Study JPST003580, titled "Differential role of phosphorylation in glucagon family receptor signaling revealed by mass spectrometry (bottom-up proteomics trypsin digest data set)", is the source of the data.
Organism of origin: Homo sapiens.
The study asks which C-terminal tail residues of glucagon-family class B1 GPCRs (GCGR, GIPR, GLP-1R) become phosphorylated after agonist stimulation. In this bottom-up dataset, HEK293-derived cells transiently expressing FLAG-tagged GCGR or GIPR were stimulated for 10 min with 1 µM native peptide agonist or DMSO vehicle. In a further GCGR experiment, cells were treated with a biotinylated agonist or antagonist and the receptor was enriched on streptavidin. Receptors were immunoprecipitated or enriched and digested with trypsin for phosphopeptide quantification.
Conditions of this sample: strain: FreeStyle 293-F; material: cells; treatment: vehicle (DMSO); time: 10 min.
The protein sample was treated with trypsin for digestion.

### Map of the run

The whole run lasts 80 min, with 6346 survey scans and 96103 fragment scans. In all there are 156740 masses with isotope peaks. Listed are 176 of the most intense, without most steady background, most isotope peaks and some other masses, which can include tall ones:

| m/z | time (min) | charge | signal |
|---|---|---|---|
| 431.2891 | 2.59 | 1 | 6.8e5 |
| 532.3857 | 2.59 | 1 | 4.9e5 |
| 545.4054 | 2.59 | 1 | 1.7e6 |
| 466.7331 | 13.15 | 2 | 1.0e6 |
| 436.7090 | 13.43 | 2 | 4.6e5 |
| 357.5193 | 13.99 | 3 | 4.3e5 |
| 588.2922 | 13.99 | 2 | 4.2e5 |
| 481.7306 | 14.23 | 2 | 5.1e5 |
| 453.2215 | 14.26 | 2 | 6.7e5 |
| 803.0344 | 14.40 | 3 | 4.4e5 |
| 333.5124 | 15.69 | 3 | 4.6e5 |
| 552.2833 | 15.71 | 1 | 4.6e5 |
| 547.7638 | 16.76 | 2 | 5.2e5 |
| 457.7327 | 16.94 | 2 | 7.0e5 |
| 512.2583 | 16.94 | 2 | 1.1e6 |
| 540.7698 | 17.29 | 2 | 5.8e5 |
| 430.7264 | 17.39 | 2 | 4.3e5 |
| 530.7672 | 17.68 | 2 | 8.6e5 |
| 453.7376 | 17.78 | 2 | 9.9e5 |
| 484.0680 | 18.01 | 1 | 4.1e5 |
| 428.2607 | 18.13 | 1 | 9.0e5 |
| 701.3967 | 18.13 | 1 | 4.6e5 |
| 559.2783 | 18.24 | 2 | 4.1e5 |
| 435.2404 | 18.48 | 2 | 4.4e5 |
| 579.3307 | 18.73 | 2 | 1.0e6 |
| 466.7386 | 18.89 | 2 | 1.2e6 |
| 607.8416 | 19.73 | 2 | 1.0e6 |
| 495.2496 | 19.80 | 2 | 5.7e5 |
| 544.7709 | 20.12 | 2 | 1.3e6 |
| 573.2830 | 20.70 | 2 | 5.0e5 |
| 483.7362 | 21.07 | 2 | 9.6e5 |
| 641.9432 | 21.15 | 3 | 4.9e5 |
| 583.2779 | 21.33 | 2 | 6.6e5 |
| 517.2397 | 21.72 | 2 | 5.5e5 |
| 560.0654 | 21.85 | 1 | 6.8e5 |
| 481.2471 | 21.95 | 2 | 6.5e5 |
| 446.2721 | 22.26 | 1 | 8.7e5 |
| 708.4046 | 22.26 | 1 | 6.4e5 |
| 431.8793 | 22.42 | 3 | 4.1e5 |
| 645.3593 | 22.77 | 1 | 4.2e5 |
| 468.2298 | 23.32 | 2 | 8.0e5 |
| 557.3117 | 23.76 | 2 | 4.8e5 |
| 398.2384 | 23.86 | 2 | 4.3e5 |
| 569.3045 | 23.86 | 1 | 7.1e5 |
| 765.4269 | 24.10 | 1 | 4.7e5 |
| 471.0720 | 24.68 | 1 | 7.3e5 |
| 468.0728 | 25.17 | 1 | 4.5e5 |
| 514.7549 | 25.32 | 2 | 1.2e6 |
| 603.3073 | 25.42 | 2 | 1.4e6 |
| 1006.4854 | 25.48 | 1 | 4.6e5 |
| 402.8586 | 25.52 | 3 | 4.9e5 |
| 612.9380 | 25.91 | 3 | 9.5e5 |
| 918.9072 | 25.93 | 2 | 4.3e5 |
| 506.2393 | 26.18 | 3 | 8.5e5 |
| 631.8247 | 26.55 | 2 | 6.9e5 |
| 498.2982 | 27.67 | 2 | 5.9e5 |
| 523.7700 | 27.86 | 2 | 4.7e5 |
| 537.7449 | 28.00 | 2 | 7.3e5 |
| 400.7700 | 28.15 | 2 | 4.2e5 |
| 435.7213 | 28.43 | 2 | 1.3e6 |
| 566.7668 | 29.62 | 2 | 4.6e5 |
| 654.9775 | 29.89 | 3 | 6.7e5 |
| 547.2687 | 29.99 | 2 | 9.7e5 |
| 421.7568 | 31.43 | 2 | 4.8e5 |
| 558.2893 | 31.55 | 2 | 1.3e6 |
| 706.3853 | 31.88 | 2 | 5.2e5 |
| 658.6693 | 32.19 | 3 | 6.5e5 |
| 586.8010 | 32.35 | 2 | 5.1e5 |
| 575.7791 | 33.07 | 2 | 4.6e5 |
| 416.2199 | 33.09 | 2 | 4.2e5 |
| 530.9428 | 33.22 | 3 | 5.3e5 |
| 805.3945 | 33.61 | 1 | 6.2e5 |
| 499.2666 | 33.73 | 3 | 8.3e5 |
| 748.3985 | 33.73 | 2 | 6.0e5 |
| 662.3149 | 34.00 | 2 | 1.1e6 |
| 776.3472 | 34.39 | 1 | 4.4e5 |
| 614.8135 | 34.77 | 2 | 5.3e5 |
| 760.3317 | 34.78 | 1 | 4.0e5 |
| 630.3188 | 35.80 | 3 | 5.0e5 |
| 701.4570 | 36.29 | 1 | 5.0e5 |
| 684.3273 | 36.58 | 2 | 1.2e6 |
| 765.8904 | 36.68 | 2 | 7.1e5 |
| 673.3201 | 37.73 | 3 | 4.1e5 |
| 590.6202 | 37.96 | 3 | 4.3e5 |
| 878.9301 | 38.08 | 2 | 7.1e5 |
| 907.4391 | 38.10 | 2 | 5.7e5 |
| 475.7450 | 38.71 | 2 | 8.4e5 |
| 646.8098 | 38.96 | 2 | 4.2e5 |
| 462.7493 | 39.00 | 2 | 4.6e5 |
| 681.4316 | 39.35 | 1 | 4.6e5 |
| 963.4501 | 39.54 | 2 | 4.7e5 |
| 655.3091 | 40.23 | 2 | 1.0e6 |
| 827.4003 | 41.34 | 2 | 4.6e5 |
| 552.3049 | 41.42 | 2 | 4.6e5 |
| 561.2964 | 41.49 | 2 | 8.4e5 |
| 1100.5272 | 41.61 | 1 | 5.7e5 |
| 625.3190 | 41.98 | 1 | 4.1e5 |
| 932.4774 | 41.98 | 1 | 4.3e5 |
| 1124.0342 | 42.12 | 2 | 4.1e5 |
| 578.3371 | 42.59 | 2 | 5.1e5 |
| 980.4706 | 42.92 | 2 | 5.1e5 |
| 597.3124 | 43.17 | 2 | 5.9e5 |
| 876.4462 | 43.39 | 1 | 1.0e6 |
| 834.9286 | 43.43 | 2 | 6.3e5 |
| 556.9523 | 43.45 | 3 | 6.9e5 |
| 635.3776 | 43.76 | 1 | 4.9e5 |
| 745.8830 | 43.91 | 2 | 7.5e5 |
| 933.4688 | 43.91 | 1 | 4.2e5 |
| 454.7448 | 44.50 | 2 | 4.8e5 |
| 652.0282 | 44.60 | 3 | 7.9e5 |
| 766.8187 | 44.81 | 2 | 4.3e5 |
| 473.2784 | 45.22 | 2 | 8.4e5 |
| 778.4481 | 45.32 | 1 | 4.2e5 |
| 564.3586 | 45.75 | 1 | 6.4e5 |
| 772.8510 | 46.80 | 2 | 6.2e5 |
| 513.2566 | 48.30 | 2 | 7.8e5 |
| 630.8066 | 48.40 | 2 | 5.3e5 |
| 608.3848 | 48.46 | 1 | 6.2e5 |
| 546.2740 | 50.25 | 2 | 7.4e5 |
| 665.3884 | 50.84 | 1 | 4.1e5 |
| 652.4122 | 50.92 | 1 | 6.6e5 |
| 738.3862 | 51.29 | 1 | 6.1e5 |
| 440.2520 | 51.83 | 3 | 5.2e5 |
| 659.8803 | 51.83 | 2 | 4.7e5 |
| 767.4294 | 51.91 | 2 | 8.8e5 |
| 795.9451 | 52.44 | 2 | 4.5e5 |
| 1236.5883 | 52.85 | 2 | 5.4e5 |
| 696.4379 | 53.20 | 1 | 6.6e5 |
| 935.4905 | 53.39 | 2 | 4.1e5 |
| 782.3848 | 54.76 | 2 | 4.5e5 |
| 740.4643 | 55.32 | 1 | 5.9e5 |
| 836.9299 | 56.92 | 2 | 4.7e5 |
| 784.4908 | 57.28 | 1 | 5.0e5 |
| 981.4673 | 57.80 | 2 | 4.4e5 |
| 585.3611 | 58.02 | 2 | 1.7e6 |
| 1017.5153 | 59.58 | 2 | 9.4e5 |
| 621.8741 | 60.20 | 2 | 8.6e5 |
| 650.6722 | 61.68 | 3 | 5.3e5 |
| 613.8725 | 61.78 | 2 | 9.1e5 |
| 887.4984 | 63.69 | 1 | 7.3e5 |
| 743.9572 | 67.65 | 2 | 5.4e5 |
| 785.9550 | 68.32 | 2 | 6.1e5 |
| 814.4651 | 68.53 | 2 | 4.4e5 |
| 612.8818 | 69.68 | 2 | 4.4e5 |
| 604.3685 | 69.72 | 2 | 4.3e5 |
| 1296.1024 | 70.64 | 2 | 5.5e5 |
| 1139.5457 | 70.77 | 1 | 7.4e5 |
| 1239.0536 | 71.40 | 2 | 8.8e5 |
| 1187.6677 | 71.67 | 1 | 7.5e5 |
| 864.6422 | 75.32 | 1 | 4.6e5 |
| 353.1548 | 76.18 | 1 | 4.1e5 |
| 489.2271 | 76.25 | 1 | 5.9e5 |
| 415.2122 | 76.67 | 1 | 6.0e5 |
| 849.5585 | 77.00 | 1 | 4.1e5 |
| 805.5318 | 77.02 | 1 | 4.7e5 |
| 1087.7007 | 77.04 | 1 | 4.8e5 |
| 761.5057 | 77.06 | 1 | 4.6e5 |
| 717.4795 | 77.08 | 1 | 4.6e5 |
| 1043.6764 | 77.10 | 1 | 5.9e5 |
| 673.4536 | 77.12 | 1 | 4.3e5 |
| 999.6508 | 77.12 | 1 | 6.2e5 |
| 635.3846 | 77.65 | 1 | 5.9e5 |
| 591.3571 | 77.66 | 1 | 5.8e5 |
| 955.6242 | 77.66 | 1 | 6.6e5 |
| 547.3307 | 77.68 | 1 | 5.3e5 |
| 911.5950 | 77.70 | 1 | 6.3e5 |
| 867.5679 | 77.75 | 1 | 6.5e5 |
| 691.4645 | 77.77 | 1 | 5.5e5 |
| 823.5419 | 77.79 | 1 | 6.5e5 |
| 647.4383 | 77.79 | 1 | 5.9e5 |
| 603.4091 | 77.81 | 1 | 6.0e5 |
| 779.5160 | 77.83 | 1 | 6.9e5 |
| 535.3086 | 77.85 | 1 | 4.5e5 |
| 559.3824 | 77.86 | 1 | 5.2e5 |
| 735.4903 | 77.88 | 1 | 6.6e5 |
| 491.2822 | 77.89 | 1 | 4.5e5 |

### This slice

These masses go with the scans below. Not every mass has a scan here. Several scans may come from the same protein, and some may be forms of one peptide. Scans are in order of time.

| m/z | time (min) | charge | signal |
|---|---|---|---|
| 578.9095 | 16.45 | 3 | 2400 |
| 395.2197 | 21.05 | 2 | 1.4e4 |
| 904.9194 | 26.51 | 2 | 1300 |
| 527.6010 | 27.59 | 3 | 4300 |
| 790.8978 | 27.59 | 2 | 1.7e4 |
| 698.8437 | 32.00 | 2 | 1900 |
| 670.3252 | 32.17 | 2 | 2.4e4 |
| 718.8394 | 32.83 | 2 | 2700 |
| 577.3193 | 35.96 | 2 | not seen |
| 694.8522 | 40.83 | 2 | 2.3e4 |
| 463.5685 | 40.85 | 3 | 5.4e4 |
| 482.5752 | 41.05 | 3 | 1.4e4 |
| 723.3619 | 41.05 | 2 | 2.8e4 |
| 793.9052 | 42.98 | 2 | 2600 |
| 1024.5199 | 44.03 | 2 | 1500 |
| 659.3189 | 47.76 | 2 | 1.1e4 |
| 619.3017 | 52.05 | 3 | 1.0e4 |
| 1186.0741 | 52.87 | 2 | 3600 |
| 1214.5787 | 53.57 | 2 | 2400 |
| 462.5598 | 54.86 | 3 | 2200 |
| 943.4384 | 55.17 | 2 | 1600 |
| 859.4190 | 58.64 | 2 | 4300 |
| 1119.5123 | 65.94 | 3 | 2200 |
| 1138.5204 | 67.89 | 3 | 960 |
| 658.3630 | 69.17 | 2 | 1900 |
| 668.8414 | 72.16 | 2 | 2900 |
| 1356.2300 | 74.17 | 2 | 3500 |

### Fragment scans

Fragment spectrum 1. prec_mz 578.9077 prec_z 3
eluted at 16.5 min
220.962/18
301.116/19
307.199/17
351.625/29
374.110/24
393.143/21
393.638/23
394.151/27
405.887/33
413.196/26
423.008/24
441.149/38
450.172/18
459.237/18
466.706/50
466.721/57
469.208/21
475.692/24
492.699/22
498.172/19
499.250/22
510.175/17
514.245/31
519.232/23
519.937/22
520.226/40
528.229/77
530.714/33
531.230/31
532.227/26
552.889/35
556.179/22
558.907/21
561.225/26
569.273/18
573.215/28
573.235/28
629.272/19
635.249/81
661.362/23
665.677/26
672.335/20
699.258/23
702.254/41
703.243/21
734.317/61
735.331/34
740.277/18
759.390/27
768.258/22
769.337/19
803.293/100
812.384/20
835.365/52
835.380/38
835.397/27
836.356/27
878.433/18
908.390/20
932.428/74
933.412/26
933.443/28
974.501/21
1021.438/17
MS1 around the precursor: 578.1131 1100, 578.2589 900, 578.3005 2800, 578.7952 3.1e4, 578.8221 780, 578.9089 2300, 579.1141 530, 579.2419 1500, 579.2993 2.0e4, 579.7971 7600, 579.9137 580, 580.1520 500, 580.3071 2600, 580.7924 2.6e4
Assignments: y4+ (520.226); y5+ (635.249); y6+ (734.317); y7+ (835.365); y8+ (932.428); y8++ (466.721); b5+ (573.215); b6+ (702.254); b6++ (351.625); b7+ (803.293); b7-H2O++ (393.143); precursor-NH3+++ (573.235); internal PTVDD (528.229)
Candidates, best first:
1. C[Carbamidomethyl]TSHSETPTVDDEEK | near certain, 99%

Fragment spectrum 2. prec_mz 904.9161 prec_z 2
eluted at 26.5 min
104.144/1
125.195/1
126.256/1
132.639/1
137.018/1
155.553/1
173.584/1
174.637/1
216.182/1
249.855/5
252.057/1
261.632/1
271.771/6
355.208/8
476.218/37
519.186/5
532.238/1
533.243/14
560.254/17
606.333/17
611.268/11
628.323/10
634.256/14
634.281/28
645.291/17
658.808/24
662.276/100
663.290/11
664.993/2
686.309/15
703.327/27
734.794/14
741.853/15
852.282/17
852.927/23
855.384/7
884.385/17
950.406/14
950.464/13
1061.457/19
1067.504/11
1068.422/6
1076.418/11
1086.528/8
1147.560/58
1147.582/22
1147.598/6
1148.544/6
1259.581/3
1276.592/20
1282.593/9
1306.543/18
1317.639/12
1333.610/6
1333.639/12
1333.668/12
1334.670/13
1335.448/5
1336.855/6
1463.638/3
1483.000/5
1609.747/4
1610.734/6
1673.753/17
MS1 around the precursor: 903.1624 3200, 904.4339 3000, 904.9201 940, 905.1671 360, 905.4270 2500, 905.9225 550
Assignments: y12+ (1147.560); y13+ (1276.592); y14+ (1333.610); y16+ (1609.747); b4+ (476.218); b5+ (533.243); b6+ (662.276); b14+ (1463.638); y13-NH3+ (1259.581); y14-NH3++ (658.808); a6+ (634.281)
Candidates, best first:
1. [Carbamidomethyl]-AAEFGEPTSEQTGTAAGK | toss-up, 40%
2. something else | toss-up, 60%

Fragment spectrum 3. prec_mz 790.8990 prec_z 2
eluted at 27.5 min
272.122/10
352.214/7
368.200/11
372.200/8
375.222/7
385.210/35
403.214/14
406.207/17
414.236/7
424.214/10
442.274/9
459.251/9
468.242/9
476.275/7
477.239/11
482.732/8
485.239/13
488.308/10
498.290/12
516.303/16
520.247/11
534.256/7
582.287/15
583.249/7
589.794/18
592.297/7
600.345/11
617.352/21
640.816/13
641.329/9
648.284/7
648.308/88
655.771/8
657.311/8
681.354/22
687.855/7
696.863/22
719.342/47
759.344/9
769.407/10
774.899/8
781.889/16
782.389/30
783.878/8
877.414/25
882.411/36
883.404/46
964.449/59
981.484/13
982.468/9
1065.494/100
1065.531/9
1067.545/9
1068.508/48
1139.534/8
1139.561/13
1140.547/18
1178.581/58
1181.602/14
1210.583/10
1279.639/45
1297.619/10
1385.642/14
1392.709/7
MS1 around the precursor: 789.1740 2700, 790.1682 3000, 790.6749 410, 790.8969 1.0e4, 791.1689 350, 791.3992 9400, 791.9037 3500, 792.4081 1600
Assignments: y4+ (485.239); y5+ (648.308); y7+ (877.414); y8+ (964.449); y8++ (482.732); y9+ (1065.494); y10+ (1178.581); y10++ (589.794); y11+ (1279.639); y12+ (1392.709); y12++ (696.863); b4+ (403.214); b5+ (516.303); b6+ (617.352); b11+ (1210.583); b12+ (1297.619); y6-NH3+ (759.344); y12-H2O++ (687.855); b4-H2O+ (385.210); b5-H2O+ (498.290); a4+ (375.222); a5+ (488.308); precursor-H2O++ (781.889); precursor-NH3++ (782.389)
Candidates, best first:
1. STLTLTSTQYNSHK | near certain, 99%

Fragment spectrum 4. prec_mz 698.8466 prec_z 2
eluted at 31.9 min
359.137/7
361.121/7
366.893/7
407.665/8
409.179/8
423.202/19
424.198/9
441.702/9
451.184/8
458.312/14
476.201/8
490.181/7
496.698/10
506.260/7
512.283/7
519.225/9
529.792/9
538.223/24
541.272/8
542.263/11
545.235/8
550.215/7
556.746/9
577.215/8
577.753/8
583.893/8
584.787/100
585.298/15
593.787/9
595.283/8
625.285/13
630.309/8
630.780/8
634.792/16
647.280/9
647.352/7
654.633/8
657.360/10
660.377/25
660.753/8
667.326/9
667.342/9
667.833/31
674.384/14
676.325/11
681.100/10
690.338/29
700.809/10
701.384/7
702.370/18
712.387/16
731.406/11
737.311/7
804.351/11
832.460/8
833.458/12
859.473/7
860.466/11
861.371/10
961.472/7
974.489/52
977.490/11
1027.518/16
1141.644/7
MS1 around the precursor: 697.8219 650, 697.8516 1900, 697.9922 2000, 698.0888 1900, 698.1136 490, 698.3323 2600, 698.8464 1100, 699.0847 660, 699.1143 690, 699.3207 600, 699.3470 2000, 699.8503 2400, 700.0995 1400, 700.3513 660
Assignments: y4+ (458.312); y6+ (674.384); y8+ (859.473); y9+ (974.489); y10++ (584.787); b3+ (423.202); b4+ (538.223); y6-NH3+ (657.360); precursor-NH3++ (690.338)
Candidates, best first:
1. DLH[Carbamidomethyl]DANTDLIGR | toss-up, 40%
2. something else | toss-up, 60%

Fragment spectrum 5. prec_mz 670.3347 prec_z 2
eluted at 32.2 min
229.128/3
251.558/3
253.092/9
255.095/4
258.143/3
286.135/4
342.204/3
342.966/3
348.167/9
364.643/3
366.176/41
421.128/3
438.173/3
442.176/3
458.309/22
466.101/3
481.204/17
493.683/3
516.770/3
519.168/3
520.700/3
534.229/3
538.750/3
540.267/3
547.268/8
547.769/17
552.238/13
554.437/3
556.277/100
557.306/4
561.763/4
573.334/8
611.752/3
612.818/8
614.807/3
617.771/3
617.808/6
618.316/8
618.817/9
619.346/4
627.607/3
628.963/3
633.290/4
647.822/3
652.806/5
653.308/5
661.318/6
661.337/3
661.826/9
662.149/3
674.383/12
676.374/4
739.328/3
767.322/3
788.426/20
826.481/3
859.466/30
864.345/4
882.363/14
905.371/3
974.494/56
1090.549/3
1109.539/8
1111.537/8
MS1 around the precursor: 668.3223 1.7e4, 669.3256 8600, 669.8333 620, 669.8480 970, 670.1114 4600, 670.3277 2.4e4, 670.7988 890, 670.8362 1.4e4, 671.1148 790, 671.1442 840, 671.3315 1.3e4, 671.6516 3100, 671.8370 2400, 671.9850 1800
Assignments: y4+ (458.309); y5+ (573.334); y6+ (674.383); y7+ (788.426); y8+ (859.466); y9+ (974.494); y10+ (1111.537); y10++ (556.277); y11++ (612.818); b3+ (366.176); b4+ (481.204); b5+ (552.238); b7+ (767.322); b8+ (882.363); y10-H2O++ (547.268); y10-NH3++ (547.769); b3-H2O+ (348.167); b5-H2O+ (534.229); b8-H2O+ (864.345); precursor-H2O++ (661.337); precursor-NH3++ (661.826); internal HD (253.092); internal DLI (342.204); internal HDAN (438.173)
Candidates, best first:
1. DLHDANTDLIGR | near certain, 99%

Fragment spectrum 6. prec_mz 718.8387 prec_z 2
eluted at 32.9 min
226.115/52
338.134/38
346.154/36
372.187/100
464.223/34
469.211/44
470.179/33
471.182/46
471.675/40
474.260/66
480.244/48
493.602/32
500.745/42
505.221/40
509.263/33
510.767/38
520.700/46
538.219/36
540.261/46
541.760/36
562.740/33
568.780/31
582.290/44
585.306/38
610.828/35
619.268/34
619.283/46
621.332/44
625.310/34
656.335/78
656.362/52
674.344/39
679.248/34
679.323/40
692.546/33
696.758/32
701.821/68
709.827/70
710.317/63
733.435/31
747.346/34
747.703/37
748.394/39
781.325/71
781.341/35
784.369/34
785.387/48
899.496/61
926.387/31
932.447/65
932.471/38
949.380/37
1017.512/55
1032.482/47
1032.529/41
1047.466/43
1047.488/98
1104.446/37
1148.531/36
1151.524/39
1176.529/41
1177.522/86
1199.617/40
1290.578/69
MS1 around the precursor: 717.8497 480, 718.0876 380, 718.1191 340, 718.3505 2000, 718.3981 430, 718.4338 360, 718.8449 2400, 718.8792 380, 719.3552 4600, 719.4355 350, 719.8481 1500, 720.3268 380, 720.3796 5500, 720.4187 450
Assignments: y4+ (505.221); y6+ (781.341); y9++ (562.740); b5+ (656.335); b6+ (785.387); b7+ (932.447); b8+ (1047.466); b9+ (1176.529); b10+ (1290.578); y3-H2O+ (372.187); precursor-H2O++ (709.827); precursor-NH3++ (710.317)
Candidates, best first:
1. [Carbamidomethyl]-RVDIDEFDENK | long shot, 20%
2. RVDID[Carbamidomethyl]EFDENK | long shot, 15%
3. RVD[Carbamidomethyl]IDEFDENK | long shot, 10%
4. something else | toss-up, 55%

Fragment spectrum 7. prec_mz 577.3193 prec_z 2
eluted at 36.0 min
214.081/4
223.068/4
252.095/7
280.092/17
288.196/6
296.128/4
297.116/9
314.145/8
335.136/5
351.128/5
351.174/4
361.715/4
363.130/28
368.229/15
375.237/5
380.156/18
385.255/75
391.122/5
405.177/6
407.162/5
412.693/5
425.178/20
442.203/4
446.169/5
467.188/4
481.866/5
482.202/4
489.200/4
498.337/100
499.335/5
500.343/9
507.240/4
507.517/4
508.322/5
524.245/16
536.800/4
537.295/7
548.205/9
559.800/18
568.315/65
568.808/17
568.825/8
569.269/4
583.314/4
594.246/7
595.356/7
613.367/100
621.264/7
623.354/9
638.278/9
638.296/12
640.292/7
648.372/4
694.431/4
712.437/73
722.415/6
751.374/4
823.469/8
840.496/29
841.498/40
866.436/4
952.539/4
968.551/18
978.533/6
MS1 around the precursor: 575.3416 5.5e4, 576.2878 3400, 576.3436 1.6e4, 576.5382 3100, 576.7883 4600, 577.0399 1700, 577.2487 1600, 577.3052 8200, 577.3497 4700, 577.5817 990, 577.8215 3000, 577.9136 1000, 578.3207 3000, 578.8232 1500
Assignments: y3+ (385.255); y4+ (498.337); y5+ (613.367); y6+ (712.437); y7+ (840.496); y8+ (968.551); b2+ (314.145); b3+ (442.203); b7+ (866.436); y3-NH3+ (368.229); y5-H2O+ (595.356); y6-H2O+ (694.431); y7-NH3+ (823.469); b2-NH3+ (297.116); b3-NH3+ (425.178); b4-NH3+ (524.245); b5-H2O+ (638.296); b6-H2O+ (751.374); precursor-H2O++ (568.315); precursor-NH3++ (568.808)
Candidates, best first:
1. [Carbamidomethyl]-QQQVDIPLR | likely, 80%
2. something else | long shot, 20%

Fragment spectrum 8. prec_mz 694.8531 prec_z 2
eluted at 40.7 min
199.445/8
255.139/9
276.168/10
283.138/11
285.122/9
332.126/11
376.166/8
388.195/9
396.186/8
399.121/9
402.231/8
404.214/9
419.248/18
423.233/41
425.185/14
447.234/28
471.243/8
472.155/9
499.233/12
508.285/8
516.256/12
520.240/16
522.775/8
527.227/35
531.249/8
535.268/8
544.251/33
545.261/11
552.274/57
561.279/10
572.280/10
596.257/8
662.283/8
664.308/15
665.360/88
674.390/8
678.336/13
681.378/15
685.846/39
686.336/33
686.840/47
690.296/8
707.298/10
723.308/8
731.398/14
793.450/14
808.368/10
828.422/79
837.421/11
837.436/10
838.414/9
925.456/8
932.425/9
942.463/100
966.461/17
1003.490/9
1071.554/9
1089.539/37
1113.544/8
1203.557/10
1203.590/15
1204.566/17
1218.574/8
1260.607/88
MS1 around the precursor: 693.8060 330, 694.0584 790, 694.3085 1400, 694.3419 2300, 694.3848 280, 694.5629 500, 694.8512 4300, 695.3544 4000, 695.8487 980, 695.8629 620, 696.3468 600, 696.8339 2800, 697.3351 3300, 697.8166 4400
Assignments: y2+ (276.168); y3+ (423.233); y4+ (552.274); y5+ (665.360); y6+ (828.422); y7+ (942.463); y8+ (1089.539); y9+ (1203.590); y10+ (1260.607); b4+ (447.234); b5+ (561.279); b7+ (837.421); b8+ (966.461); b9+ (1113.544); y7-NH3+ (925.456); b3-NH3+ (283.138); b5-NH3+ (544.251); precursor-H2O++ (685.846); precursor-NH3++ (686.336); internal NYIE (520.240); precursor-NH3++ isotope (686.840)
Candidates, best first:
1. KGNFNYIEFTR | near certain, 99%

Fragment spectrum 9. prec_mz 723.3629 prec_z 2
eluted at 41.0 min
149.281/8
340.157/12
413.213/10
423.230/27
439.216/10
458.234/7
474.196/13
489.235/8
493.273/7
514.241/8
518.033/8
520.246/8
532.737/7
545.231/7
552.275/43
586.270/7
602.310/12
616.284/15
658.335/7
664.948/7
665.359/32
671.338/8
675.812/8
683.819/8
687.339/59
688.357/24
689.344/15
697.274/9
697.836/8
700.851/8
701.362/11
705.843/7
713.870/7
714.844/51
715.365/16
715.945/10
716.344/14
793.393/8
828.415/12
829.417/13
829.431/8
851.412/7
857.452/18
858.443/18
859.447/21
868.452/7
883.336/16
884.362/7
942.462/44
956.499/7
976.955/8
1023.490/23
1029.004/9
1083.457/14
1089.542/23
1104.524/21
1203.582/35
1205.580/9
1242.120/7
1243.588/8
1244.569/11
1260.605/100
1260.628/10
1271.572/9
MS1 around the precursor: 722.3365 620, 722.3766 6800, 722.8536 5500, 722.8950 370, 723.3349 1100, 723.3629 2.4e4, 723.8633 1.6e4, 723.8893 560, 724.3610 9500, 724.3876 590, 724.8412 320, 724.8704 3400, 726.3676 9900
Relative to scan 8, the neutral mass is about 57.02 Da heavier. Recurring here: scan 8's y3+, y4+, y5+, y6+, y7+, y8+, y9+ and y10+. Moved by the same mass: that scan's b8+ to 1023.490.
Assignments: y3+ (423.230); y4+ (552.275); y5+ (665.359); y6+ (828.415); y7+ (942.462); y8+ (1089.542); y9+ (1203.582); y10+ (1260.605); b8+ (1023.490); y10-NH3+ (1243.588); b3-NH3+ (340.157); b7-NH3++ (439.216); precursor-NH3++ (714.844); y6+ isotope (829.417)
Candidates, best first:
1. [Carbamidomethyl]-KGNFNYIEFTR | very likely, 85%
2. something else | long shot, 15%

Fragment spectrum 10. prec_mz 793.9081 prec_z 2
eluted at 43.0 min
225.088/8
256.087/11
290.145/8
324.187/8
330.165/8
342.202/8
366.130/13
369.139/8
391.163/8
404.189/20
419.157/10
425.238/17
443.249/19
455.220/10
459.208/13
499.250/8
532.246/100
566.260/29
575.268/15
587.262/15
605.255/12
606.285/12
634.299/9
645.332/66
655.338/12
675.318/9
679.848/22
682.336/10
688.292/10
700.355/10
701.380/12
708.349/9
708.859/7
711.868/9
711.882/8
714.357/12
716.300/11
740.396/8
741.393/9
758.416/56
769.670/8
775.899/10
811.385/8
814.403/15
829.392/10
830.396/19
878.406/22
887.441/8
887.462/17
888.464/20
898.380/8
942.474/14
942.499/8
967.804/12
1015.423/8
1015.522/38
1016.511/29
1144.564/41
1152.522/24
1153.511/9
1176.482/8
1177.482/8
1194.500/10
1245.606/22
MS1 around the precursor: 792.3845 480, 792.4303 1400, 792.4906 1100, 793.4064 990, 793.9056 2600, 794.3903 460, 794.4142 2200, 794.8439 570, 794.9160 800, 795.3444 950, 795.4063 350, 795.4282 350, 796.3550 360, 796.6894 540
Assignments: y2+ (290.145); y3+ (404.189); y4+ (532.246); y5+ (645.332); y6+ (758.416); y7+ (887.462); y8+ (1015.522); y9+ (1144.564); y10+ (1245.606); y11++ (679.848); b3+ (342.202); b4+ (443.249); b6+ (700.355); b7+ (829.392); b8+ (942.474); y6-H2O+ (740.396); y6-NH3+ (741.393); y8-H2O++ (499.250); b3-H2O+ (324.187); b4-H2O+ (425.238); b6-H2O+ (682.336); b7-H2O+ (811.385); internal DLT (330.165); internal DLTE (459.208)
Candidates, best first:
1. IDLTEQEIIQNDR | near certain, 99%

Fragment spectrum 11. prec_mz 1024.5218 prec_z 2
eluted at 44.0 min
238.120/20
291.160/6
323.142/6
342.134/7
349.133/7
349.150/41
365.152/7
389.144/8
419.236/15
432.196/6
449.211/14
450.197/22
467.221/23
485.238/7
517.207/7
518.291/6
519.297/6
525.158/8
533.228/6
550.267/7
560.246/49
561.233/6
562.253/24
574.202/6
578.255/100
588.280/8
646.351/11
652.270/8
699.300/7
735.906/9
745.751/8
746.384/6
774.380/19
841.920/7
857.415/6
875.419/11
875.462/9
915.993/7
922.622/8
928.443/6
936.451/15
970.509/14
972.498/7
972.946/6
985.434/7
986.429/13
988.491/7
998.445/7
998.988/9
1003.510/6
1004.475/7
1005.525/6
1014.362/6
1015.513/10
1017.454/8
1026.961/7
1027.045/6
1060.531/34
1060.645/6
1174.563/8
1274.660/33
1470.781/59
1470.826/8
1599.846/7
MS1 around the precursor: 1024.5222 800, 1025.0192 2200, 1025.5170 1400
Assignments: y5+ (518.291); y6+ (646.351); y9+ (1003.510); y10+ (1060.531); y12+ (1274.660); y14+ (1470.781); y14++ (735.906); b2+ (349.150); b3+ (450.197); b4+ (578.255); b6+ (774.380); b7+ (875.419); b8+ (988.491); b10+ (1174.563); y16-NH3++ (841.920); b3-H2O+ (432.196); b4-H2O+ (560.246); b4-NH3+ (561.233); b7-H2O+ (857.415); b8-H2O+ (970.509); a6+ (746.384); precursor-H2O++ (1015.513); internal EQVQ (485.238)
Candidates, best first:
1. [Carbamidomethyl]-YQTQPVTLGEVEQVQSGK | likely, 75%
2. something else | long shot, 25%

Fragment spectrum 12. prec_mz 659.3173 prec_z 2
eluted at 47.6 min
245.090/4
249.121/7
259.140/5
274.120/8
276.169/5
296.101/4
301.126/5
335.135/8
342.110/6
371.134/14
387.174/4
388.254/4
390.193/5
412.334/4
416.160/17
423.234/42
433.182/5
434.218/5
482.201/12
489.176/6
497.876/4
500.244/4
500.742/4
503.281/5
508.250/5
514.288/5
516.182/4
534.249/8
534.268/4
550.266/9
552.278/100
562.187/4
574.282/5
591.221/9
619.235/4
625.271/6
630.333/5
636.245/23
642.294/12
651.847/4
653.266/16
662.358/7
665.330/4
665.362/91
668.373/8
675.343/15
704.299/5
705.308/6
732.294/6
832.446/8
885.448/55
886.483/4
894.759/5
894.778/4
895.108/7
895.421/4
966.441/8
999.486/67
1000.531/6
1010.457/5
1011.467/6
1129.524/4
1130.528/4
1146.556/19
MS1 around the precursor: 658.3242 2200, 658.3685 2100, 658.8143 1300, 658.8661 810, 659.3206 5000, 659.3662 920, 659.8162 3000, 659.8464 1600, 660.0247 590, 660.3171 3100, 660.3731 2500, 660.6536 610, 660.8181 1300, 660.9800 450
Assignments: none
Candidates, best first: unidentified

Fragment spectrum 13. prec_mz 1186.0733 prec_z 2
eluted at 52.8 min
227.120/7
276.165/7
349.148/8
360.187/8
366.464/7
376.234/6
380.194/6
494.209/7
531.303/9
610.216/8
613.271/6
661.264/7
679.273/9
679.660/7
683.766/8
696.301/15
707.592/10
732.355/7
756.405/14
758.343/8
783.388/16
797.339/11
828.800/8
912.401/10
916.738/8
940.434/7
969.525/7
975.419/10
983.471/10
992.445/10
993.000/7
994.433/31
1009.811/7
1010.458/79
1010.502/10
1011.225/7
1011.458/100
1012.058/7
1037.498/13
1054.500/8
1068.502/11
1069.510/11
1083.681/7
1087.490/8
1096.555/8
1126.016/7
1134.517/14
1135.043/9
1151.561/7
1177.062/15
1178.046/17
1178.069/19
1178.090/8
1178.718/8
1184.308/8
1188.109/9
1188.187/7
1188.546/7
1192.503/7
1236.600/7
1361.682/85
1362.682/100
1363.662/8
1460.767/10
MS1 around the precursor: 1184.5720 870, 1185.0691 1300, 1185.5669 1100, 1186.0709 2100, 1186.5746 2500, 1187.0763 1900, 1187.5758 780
Assignments: y2+ (276.165); y9+ (1037.498); y10+ (1151.561); y12+ (1361.682); y13+ (1460.767); b6+ (696.301); b7+ (797.339); b9+ (1010.458); y10-NH3+ (1134.517); b6-NH3+ (679.273); b9-H2O+ (992.445); precursor-H2O++ (1177.062); internal NFS (349.148); b9+ isotope (1011.458); y12+ isotope (1362.682)
Candidates, best first:
1. YAFGQETNVPLNNFSADQVTR | very likely, 90%

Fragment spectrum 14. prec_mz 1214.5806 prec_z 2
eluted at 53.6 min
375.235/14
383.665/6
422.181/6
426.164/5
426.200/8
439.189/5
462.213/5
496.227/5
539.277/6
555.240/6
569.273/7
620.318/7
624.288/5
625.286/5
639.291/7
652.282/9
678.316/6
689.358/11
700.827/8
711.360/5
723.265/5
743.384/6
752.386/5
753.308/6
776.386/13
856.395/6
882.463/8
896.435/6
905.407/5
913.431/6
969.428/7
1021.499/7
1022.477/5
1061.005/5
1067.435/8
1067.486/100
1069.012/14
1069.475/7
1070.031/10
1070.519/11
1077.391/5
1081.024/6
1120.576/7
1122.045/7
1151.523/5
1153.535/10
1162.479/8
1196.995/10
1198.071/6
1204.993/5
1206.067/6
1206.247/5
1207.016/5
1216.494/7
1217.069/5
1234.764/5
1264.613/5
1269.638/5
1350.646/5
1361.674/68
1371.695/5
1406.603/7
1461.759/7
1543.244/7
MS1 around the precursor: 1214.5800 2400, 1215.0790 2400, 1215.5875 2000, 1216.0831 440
Compared with scan 13, the neutral mass is about 57.01 Da heavier. Shared peaks include that scan's y12+. Moved by the same mass: scan 13's b6+ to 753.308, b9+ to 1067.486.
Assignments: y3+ (375.235); y6+ (689.358); y7+ (776.386); y10+ (1151.523); y11+ (1264.613); y12+ (1361.674); y19++ (1069.012); b3+ (439.189); b4+ (496.227); b5+ (624.288); b6+ (753.308); b9+ (1067.486); precursor-NH3++ (1206.067)
Candidates, best first:
1. [Carbamidomethyl]-YAFGQETNVPLNNFSADQVTR | likely, 70%
2. something else | long shot, 30%

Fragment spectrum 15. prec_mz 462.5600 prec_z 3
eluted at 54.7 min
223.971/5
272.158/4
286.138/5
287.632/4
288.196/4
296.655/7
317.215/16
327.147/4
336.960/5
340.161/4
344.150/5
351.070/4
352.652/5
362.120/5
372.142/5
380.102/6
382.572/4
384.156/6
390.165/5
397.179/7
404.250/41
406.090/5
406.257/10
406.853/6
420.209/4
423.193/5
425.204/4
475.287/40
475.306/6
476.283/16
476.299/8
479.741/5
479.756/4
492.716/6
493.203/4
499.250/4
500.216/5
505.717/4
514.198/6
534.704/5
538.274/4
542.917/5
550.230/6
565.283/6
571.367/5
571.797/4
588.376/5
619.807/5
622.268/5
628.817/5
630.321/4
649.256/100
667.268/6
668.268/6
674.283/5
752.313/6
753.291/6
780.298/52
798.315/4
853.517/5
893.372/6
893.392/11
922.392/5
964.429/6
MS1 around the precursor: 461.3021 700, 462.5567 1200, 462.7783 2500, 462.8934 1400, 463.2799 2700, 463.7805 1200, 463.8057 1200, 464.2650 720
Assignments: y3+ (317.215); y4+ (404.250); y5+ (475.287); y6+ (588.376); y11++ (628.817); b5+ (667.268); b6+ (798.315); y11-H2O++ (619.807); b5-H2O+ (649.256); b6-H2O+ (780.298); b7-H2O+ (893.372); b8-H2O+ (964.429); internal LAS (272.158)
Candidates, best first:
1. EDLH[Carbamidomethyl]DMLASLGK | long shot, 35%
2. [Carbamidomethyl]-EDLHDMLASLGK | long shot, 15%
3. ED[Carbamidomethyl]LHDMLASLGK | long shot, 10%
4. EDLHD[Carbamidomethyl]MLASLGK | long shot, 10%
5. something else | long shot, 30%

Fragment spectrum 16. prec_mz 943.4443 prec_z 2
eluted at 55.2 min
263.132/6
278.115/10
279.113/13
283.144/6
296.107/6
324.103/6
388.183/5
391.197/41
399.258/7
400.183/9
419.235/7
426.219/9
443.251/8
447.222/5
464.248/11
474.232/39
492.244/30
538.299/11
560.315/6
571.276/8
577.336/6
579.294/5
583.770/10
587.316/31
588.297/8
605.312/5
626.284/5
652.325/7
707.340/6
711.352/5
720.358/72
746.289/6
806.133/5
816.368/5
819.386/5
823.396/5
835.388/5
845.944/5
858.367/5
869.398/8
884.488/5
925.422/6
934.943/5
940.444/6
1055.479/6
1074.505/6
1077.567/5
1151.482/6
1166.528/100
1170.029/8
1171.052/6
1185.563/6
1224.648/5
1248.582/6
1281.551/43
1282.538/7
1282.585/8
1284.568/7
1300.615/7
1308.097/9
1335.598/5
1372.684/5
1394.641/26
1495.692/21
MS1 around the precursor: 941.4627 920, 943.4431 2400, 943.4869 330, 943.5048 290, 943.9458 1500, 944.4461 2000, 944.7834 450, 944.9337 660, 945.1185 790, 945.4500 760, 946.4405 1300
Assignments: y4+ (538.299); y7+ (869.398); y8+ (940.444); y10+ (1166.528); y10++ (583.770); y11+ (1281.551); y12+ (1394.641); y13+ (1495.692); b2+ (278.115); b3+ (391.197); b4+ (492.244); b6+ (720.358); b4-H2O+ (474.232); b5-H2O+ (587.316); a4+ (464.248); precursor-NH3++ (934.943); internal LTLD (443.251)
Candidates, best first:
1. [Carbamidomethyl]-YGLTLDPEADSEYLSR | likely, 75%
2. something else | long shot, 25%

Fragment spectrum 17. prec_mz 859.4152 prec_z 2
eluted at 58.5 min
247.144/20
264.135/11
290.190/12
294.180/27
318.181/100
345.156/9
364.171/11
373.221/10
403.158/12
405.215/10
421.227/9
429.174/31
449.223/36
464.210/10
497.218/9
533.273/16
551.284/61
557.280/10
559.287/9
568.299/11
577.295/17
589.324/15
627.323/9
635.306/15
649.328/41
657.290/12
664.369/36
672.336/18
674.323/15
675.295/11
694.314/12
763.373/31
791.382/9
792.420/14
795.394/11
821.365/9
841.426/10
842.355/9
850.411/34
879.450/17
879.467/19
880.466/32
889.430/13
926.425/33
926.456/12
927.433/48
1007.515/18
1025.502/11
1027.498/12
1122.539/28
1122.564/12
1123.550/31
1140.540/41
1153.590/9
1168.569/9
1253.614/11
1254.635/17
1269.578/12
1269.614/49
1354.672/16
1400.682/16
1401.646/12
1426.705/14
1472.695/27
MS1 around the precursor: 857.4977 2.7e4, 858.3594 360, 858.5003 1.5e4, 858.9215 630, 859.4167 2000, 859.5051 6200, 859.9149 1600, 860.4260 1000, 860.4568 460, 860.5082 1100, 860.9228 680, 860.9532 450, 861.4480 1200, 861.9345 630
Assignments: y2+ (294.180); y4+ (551.284); y5+ (664.369); y6+ (792.420); y7+ (879.450); y8+ (1007.515); y9+ (1122.539); y10+ (1269.614); y10++ (635.306); b2+ (247.144); b3+ (318.181); b4+ (449.223); b8+ (926.425); y3-H2O+ (405.215); y4-H2O+ (533.273); b7-H2O+ (821.365); a3+ (290.190); a4+ (421.227); precursor-H2O++ (850.411); internal FAMF (497.218); y9+ isotope (1123.550)
Candidates, best first:
1. VFAMFDQSQIQEFK | near certain, 99%

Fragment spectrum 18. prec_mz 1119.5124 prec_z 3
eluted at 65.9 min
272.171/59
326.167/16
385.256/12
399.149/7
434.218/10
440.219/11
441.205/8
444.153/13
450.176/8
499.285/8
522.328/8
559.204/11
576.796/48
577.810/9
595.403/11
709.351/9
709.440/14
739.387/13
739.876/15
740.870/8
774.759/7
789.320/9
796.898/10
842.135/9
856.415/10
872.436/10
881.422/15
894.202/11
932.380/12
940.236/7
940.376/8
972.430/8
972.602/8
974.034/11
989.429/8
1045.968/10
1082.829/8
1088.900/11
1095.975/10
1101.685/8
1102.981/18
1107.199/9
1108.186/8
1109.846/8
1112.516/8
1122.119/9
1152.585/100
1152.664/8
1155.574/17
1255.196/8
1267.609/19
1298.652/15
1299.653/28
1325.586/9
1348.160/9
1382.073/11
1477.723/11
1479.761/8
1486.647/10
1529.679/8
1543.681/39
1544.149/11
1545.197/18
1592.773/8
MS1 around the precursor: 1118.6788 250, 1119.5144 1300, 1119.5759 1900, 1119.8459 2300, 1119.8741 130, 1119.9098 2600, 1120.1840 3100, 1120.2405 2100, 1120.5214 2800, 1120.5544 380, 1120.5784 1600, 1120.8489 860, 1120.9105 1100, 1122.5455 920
Assignments: y2+ (272.171); y3+ (385.256); y5+ (595.403); y6+ (709.440); y10+ (1152.585); y10++ (576.796); y11+ (1267.609); y13+ (1477.723); y13++ (739.387); b6+ (709.351); b7+ (856.415); b15++ (940.376); b18++ (1102.981); b25++ (1486.647); y26-NH3++ (1545.197); internal DINP (440.219); internal PGEC[Carbamidomethyl] (444.153)
Candidates, best first:
1. HLWNGTFDYENC[Carbamidomethyl]DINPLDPGEC[Carbamidomethyl]NPLIPR | very likely, 90%

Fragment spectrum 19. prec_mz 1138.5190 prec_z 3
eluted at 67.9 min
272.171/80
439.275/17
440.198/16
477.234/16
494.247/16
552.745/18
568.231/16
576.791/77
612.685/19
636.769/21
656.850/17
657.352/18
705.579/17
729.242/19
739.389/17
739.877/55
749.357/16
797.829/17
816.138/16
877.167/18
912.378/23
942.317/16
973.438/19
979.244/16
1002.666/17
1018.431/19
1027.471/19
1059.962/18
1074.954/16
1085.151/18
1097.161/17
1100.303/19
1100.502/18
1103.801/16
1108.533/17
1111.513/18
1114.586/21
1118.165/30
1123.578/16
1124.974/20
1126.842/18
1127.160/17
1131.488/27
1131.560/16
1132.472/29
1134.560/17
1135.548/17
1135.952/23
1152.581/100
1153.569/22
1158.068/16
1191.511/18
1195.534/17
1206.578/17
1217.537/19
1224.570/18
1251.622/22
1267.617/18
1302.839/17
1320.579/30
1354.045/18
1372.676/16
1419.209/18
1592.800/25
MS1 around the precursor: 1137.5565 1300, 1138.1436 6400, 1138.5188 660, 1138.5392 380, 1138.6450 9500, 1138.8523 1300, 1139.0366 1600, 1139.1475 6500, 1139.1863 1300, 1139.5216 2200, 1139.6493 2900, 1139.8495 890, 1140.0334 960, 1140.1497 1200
Assignments: y2+ (272.171); y10+ (1152.581); y10++ (576.791); y11+ (1267.617); y13++ (739.389); b3+ (494.247); b9+ (1191.511); b10+ (1320.579); b12++ (797.829); b18++ (1131.488); y10-H2O+ (1134.560); y10-NH3+ (1135.548)
Candidates, best first:
1. [Carbamidomethyl]-HLWNGTFDYENC[Carbamidomethyl]DINPLDPGEC[Carbamidomethyl]NPLIPR | long shot, 25%
2. H[Carbamidomethyl]LWNGTFDYENC[Carbamidomethyl]DINPLDPGEC[Carbamidomethyl]NPLIPR | long shot, 10%
3. something else | likely, 65%

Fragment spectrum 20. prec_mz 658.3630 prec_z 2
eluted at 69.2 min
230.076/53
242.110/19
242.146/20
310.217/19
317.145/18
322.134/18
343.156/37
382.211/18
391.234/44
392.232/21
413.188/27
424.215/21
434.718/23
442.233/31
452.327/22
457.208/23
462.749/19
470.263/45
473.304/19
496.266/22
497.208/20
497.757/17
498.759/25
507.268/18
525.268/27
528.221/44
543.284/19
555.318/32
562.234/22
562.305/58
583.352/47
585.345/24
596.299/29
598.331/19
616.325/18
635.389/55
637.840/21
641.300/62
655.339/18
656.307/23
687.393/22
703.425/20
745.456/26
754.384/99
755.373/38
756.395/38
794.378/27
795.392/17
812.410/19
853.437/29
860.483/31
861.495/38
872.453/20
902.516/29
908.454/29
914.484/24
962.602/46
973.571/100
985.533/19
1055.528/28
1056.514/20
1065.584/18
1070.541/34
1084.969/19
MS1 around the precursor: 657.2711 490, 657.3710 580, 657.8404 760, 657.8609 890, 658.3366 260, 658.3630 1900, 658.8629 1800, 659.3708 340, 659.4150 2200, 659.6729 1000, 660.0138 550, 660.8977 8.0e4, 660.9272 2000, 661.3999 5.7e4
Assignments: y3+ (391.234); y6+ (745.456); y7+ (860.483); y8+ (973.571); b2+ (230.076); b3+ (343.156); b7+ (812.410); b7-NH3+ (795.392); b9-NH3+ (1055.528)
Candidates, best first:
1. DNILDQLIFPK | near certain, 99%

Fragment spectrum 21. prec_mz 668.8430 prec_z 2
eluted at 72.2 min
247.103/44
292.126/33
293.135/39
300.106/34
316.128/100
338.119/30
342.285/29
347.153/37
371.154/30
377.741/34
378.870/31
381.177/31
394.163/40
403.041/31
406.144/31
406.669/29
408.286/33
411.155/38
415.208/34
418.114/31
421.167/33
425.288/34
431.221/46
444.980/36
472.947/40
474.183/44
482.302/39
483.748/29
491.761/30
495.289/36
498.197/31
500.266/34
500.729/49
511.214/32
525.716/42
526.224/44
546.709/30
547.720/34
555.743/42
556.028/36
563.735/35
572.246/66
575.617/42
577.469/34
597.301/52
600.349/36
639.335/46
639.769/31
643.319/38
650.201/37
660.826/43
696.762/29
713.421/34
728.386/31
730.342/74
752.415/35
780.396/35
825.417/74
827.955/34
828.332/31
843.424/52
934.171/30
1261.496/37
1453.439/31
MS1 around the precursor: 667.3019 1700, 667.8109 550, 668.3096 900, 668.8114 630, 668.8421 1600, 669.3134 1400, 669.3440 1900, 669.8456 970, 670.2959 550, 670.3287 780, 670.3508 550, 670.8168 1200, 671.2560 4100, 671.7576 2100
Assignments: y3+ (381.177); b2+ (316.128); b6+ (730.342); b7+ (843.424); b7-H2O+ (825.417)
Candidates, best first:
1. WEVLDSLLAQY | very likely, 85%
2. something else | long shot, 15%

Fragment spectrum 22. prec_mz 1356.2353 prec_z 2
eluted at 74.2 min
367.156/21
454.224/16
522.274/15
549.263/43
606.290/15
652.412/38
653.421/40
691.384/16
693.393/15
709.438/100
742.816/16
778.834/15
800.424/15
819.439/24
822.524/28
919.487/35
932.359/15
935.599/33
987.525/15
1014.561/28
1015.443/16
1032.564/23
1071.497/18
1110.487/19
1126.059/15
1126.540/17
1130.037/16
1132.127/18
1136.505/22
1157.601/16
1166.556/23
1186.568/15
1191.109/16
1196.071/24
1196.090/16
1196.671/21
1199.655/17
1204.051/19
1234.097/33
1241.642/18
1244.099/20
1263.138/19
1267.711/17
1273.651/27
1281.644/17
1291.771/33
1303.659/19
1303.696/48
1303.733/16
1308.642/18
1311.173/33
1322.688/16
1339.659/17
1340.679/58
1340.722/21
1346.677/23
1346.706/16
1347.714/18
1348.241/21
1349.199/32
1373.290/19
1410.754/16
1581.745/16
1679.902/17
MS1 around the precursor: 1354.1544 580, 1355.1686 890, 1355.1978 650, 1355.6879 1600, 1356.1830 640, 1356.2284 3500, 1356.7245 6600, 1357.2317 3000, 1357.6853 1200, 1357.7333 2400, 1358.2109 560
Assignments: y6+ (652.412); y7+ (709.438); y8+ (822.524); y9+ (935.599); y12+ (1291.771); y15+ (1679.902); b5+ (549.263); b6+ (606.290); b9+ (919.487); b10+ (1032.564); b8-H2O+ (800.424); b10-H2O+ (1014.561); precursor-NH3++ (1347.714)
Candidates, best first:
1. [Carbamidomethyl]-FSSAVGLVTIVEC[Carbamidomethyl]C[Carbamidomethyl]PVLLGPPLLGR | toss-up, 40%
2. something else | toss-up, 60%

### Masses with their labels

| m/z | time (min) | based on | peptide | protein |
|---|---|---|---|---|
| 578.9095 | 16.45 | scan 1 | C[Carbamidomethyl]TSHSETPTVDDEEK | SVIL |
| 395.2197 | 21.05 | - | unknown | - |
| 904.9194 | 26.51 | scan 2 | [Carbamidomethyl]-AAEFGEPTSEQTGTAAGK (only a guess) | SVIL, if the peptide is right |
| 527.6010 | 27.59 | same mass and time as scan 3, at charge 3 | STLTLTSTQYNSHK | - |
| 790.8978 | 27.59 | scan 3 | STLTLTSTQYNSHK | - |
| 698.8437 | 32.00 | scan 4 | DLH[Carbamidomethyl]DANTDLIGR (only a guess) | SLC16A1, if the peptide is right |
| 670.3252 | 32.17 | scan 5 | DLHDANTDLIGR | SLC16A1 |
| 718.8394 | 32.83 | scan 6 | [Carbamidomethyl]-RVDIDEFDENK (only a guess) | ARPC5L, if the peptide is right |
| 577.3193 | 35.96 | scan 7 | [Carbamidomethyl]-QQQVDIPLR (uncertain) | IGF2BP1, if the peptide is right |
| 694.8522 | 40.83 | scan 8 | KGNFNYIEFTR | MYL12A (or a close relative) |
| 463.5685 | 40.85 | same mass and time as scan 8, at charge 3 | KGNFNYIEFTR | MYL12A (or a close relative) |
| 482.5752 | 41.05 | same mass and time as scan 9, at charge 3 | [Carbamidomethyl]-KGNFNYIEFTR | MYL12A (or a close relative) |
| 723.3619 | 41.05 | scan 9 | [Carbamidomethyl]-KGNFNYIEFTR | MYL12A (or a close relative) |
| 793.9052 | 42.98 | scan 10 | IDLTEQEIIQNDR | TFIP11 |
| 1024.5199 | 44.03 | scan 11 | [Carbamidomethyl]-YQTQPVTLGEVEQVQSGK (uncertain) | SVIL, if the peptide is right |
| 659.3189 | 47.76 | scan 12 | unknown | - |
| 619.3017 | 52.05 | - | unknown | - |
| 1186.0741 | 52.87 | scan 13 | YAFGQETNVPLNNFSADQVTR | NDUFA2 |
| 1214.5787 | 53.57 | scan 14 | [Carbamidomethyl]-YAFGQETNVPLNNFSADQVTR (uncertain) | NDUFA2, if the peptide is right |
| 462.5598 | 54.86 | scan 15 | EDLH[Carbamidomethyl]DMLASLGK (only a guess) | MYL12A (or a close relative), if the peptide is right |
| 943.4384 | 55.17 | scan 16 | [Carbamidomethyl]-YGLTLDPEADSEYLSR (uncertain) | SVIL, if the peptide is right |
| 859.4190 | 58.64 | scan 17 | VFAMFDQSQIQEFK | MYL12A (or a close relative) |
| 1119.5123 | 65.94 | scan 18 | HLWNGTFDYENC[Carbamidomethyl]DINPLDPGEC[Carbamidomethyl]NPLIPR | SVIL |
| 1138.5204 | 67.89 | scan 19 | [Carbamidomethyl]-HLWNGTFDYENC[Carbamidomethyl]DINPLDPGEC[Carbamidomethyl]NPLIPR (only a guess) | SVIL, if the peptide is right |
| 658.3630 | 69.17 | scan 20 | DNILDQLIFPK | TFIP11 |
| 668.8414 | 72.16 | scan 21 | WEVLDSLLAQY | IGF2BP1 |
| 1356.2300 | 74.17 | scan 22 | [Carbamidomethyl]-FSSAVGLVTIVEC[Carbamidomethyl]C[Carbamidomethyl]PVLLGPPLLGR (only a guess) | SLC16A1, if the peptide is right |

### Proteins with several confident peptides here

- Scans 1 and 18: 2 peptides of Supervillin (SVIL, O95425). These scans cover residues 671-685 and 1625-1652 of its 2214 residues. Scans 2, 11, 16 and 19 may belong here too.
- Scans 8, 9 and 17: 2 peptides of Myosin regulatory light chain 12A (MYL12A, P19105). These scans cover residues 21-34 and 150-160 of its 171 residues. Each could also come from a close relative. Scan 15 may belong here too.
- Scans 10 and 20: 2 peptides of Tuftelin-interacting protein 11 (TFIP11, Q9UBB9). These scans cover residues 328-340 and 521-531 of its 837 residues.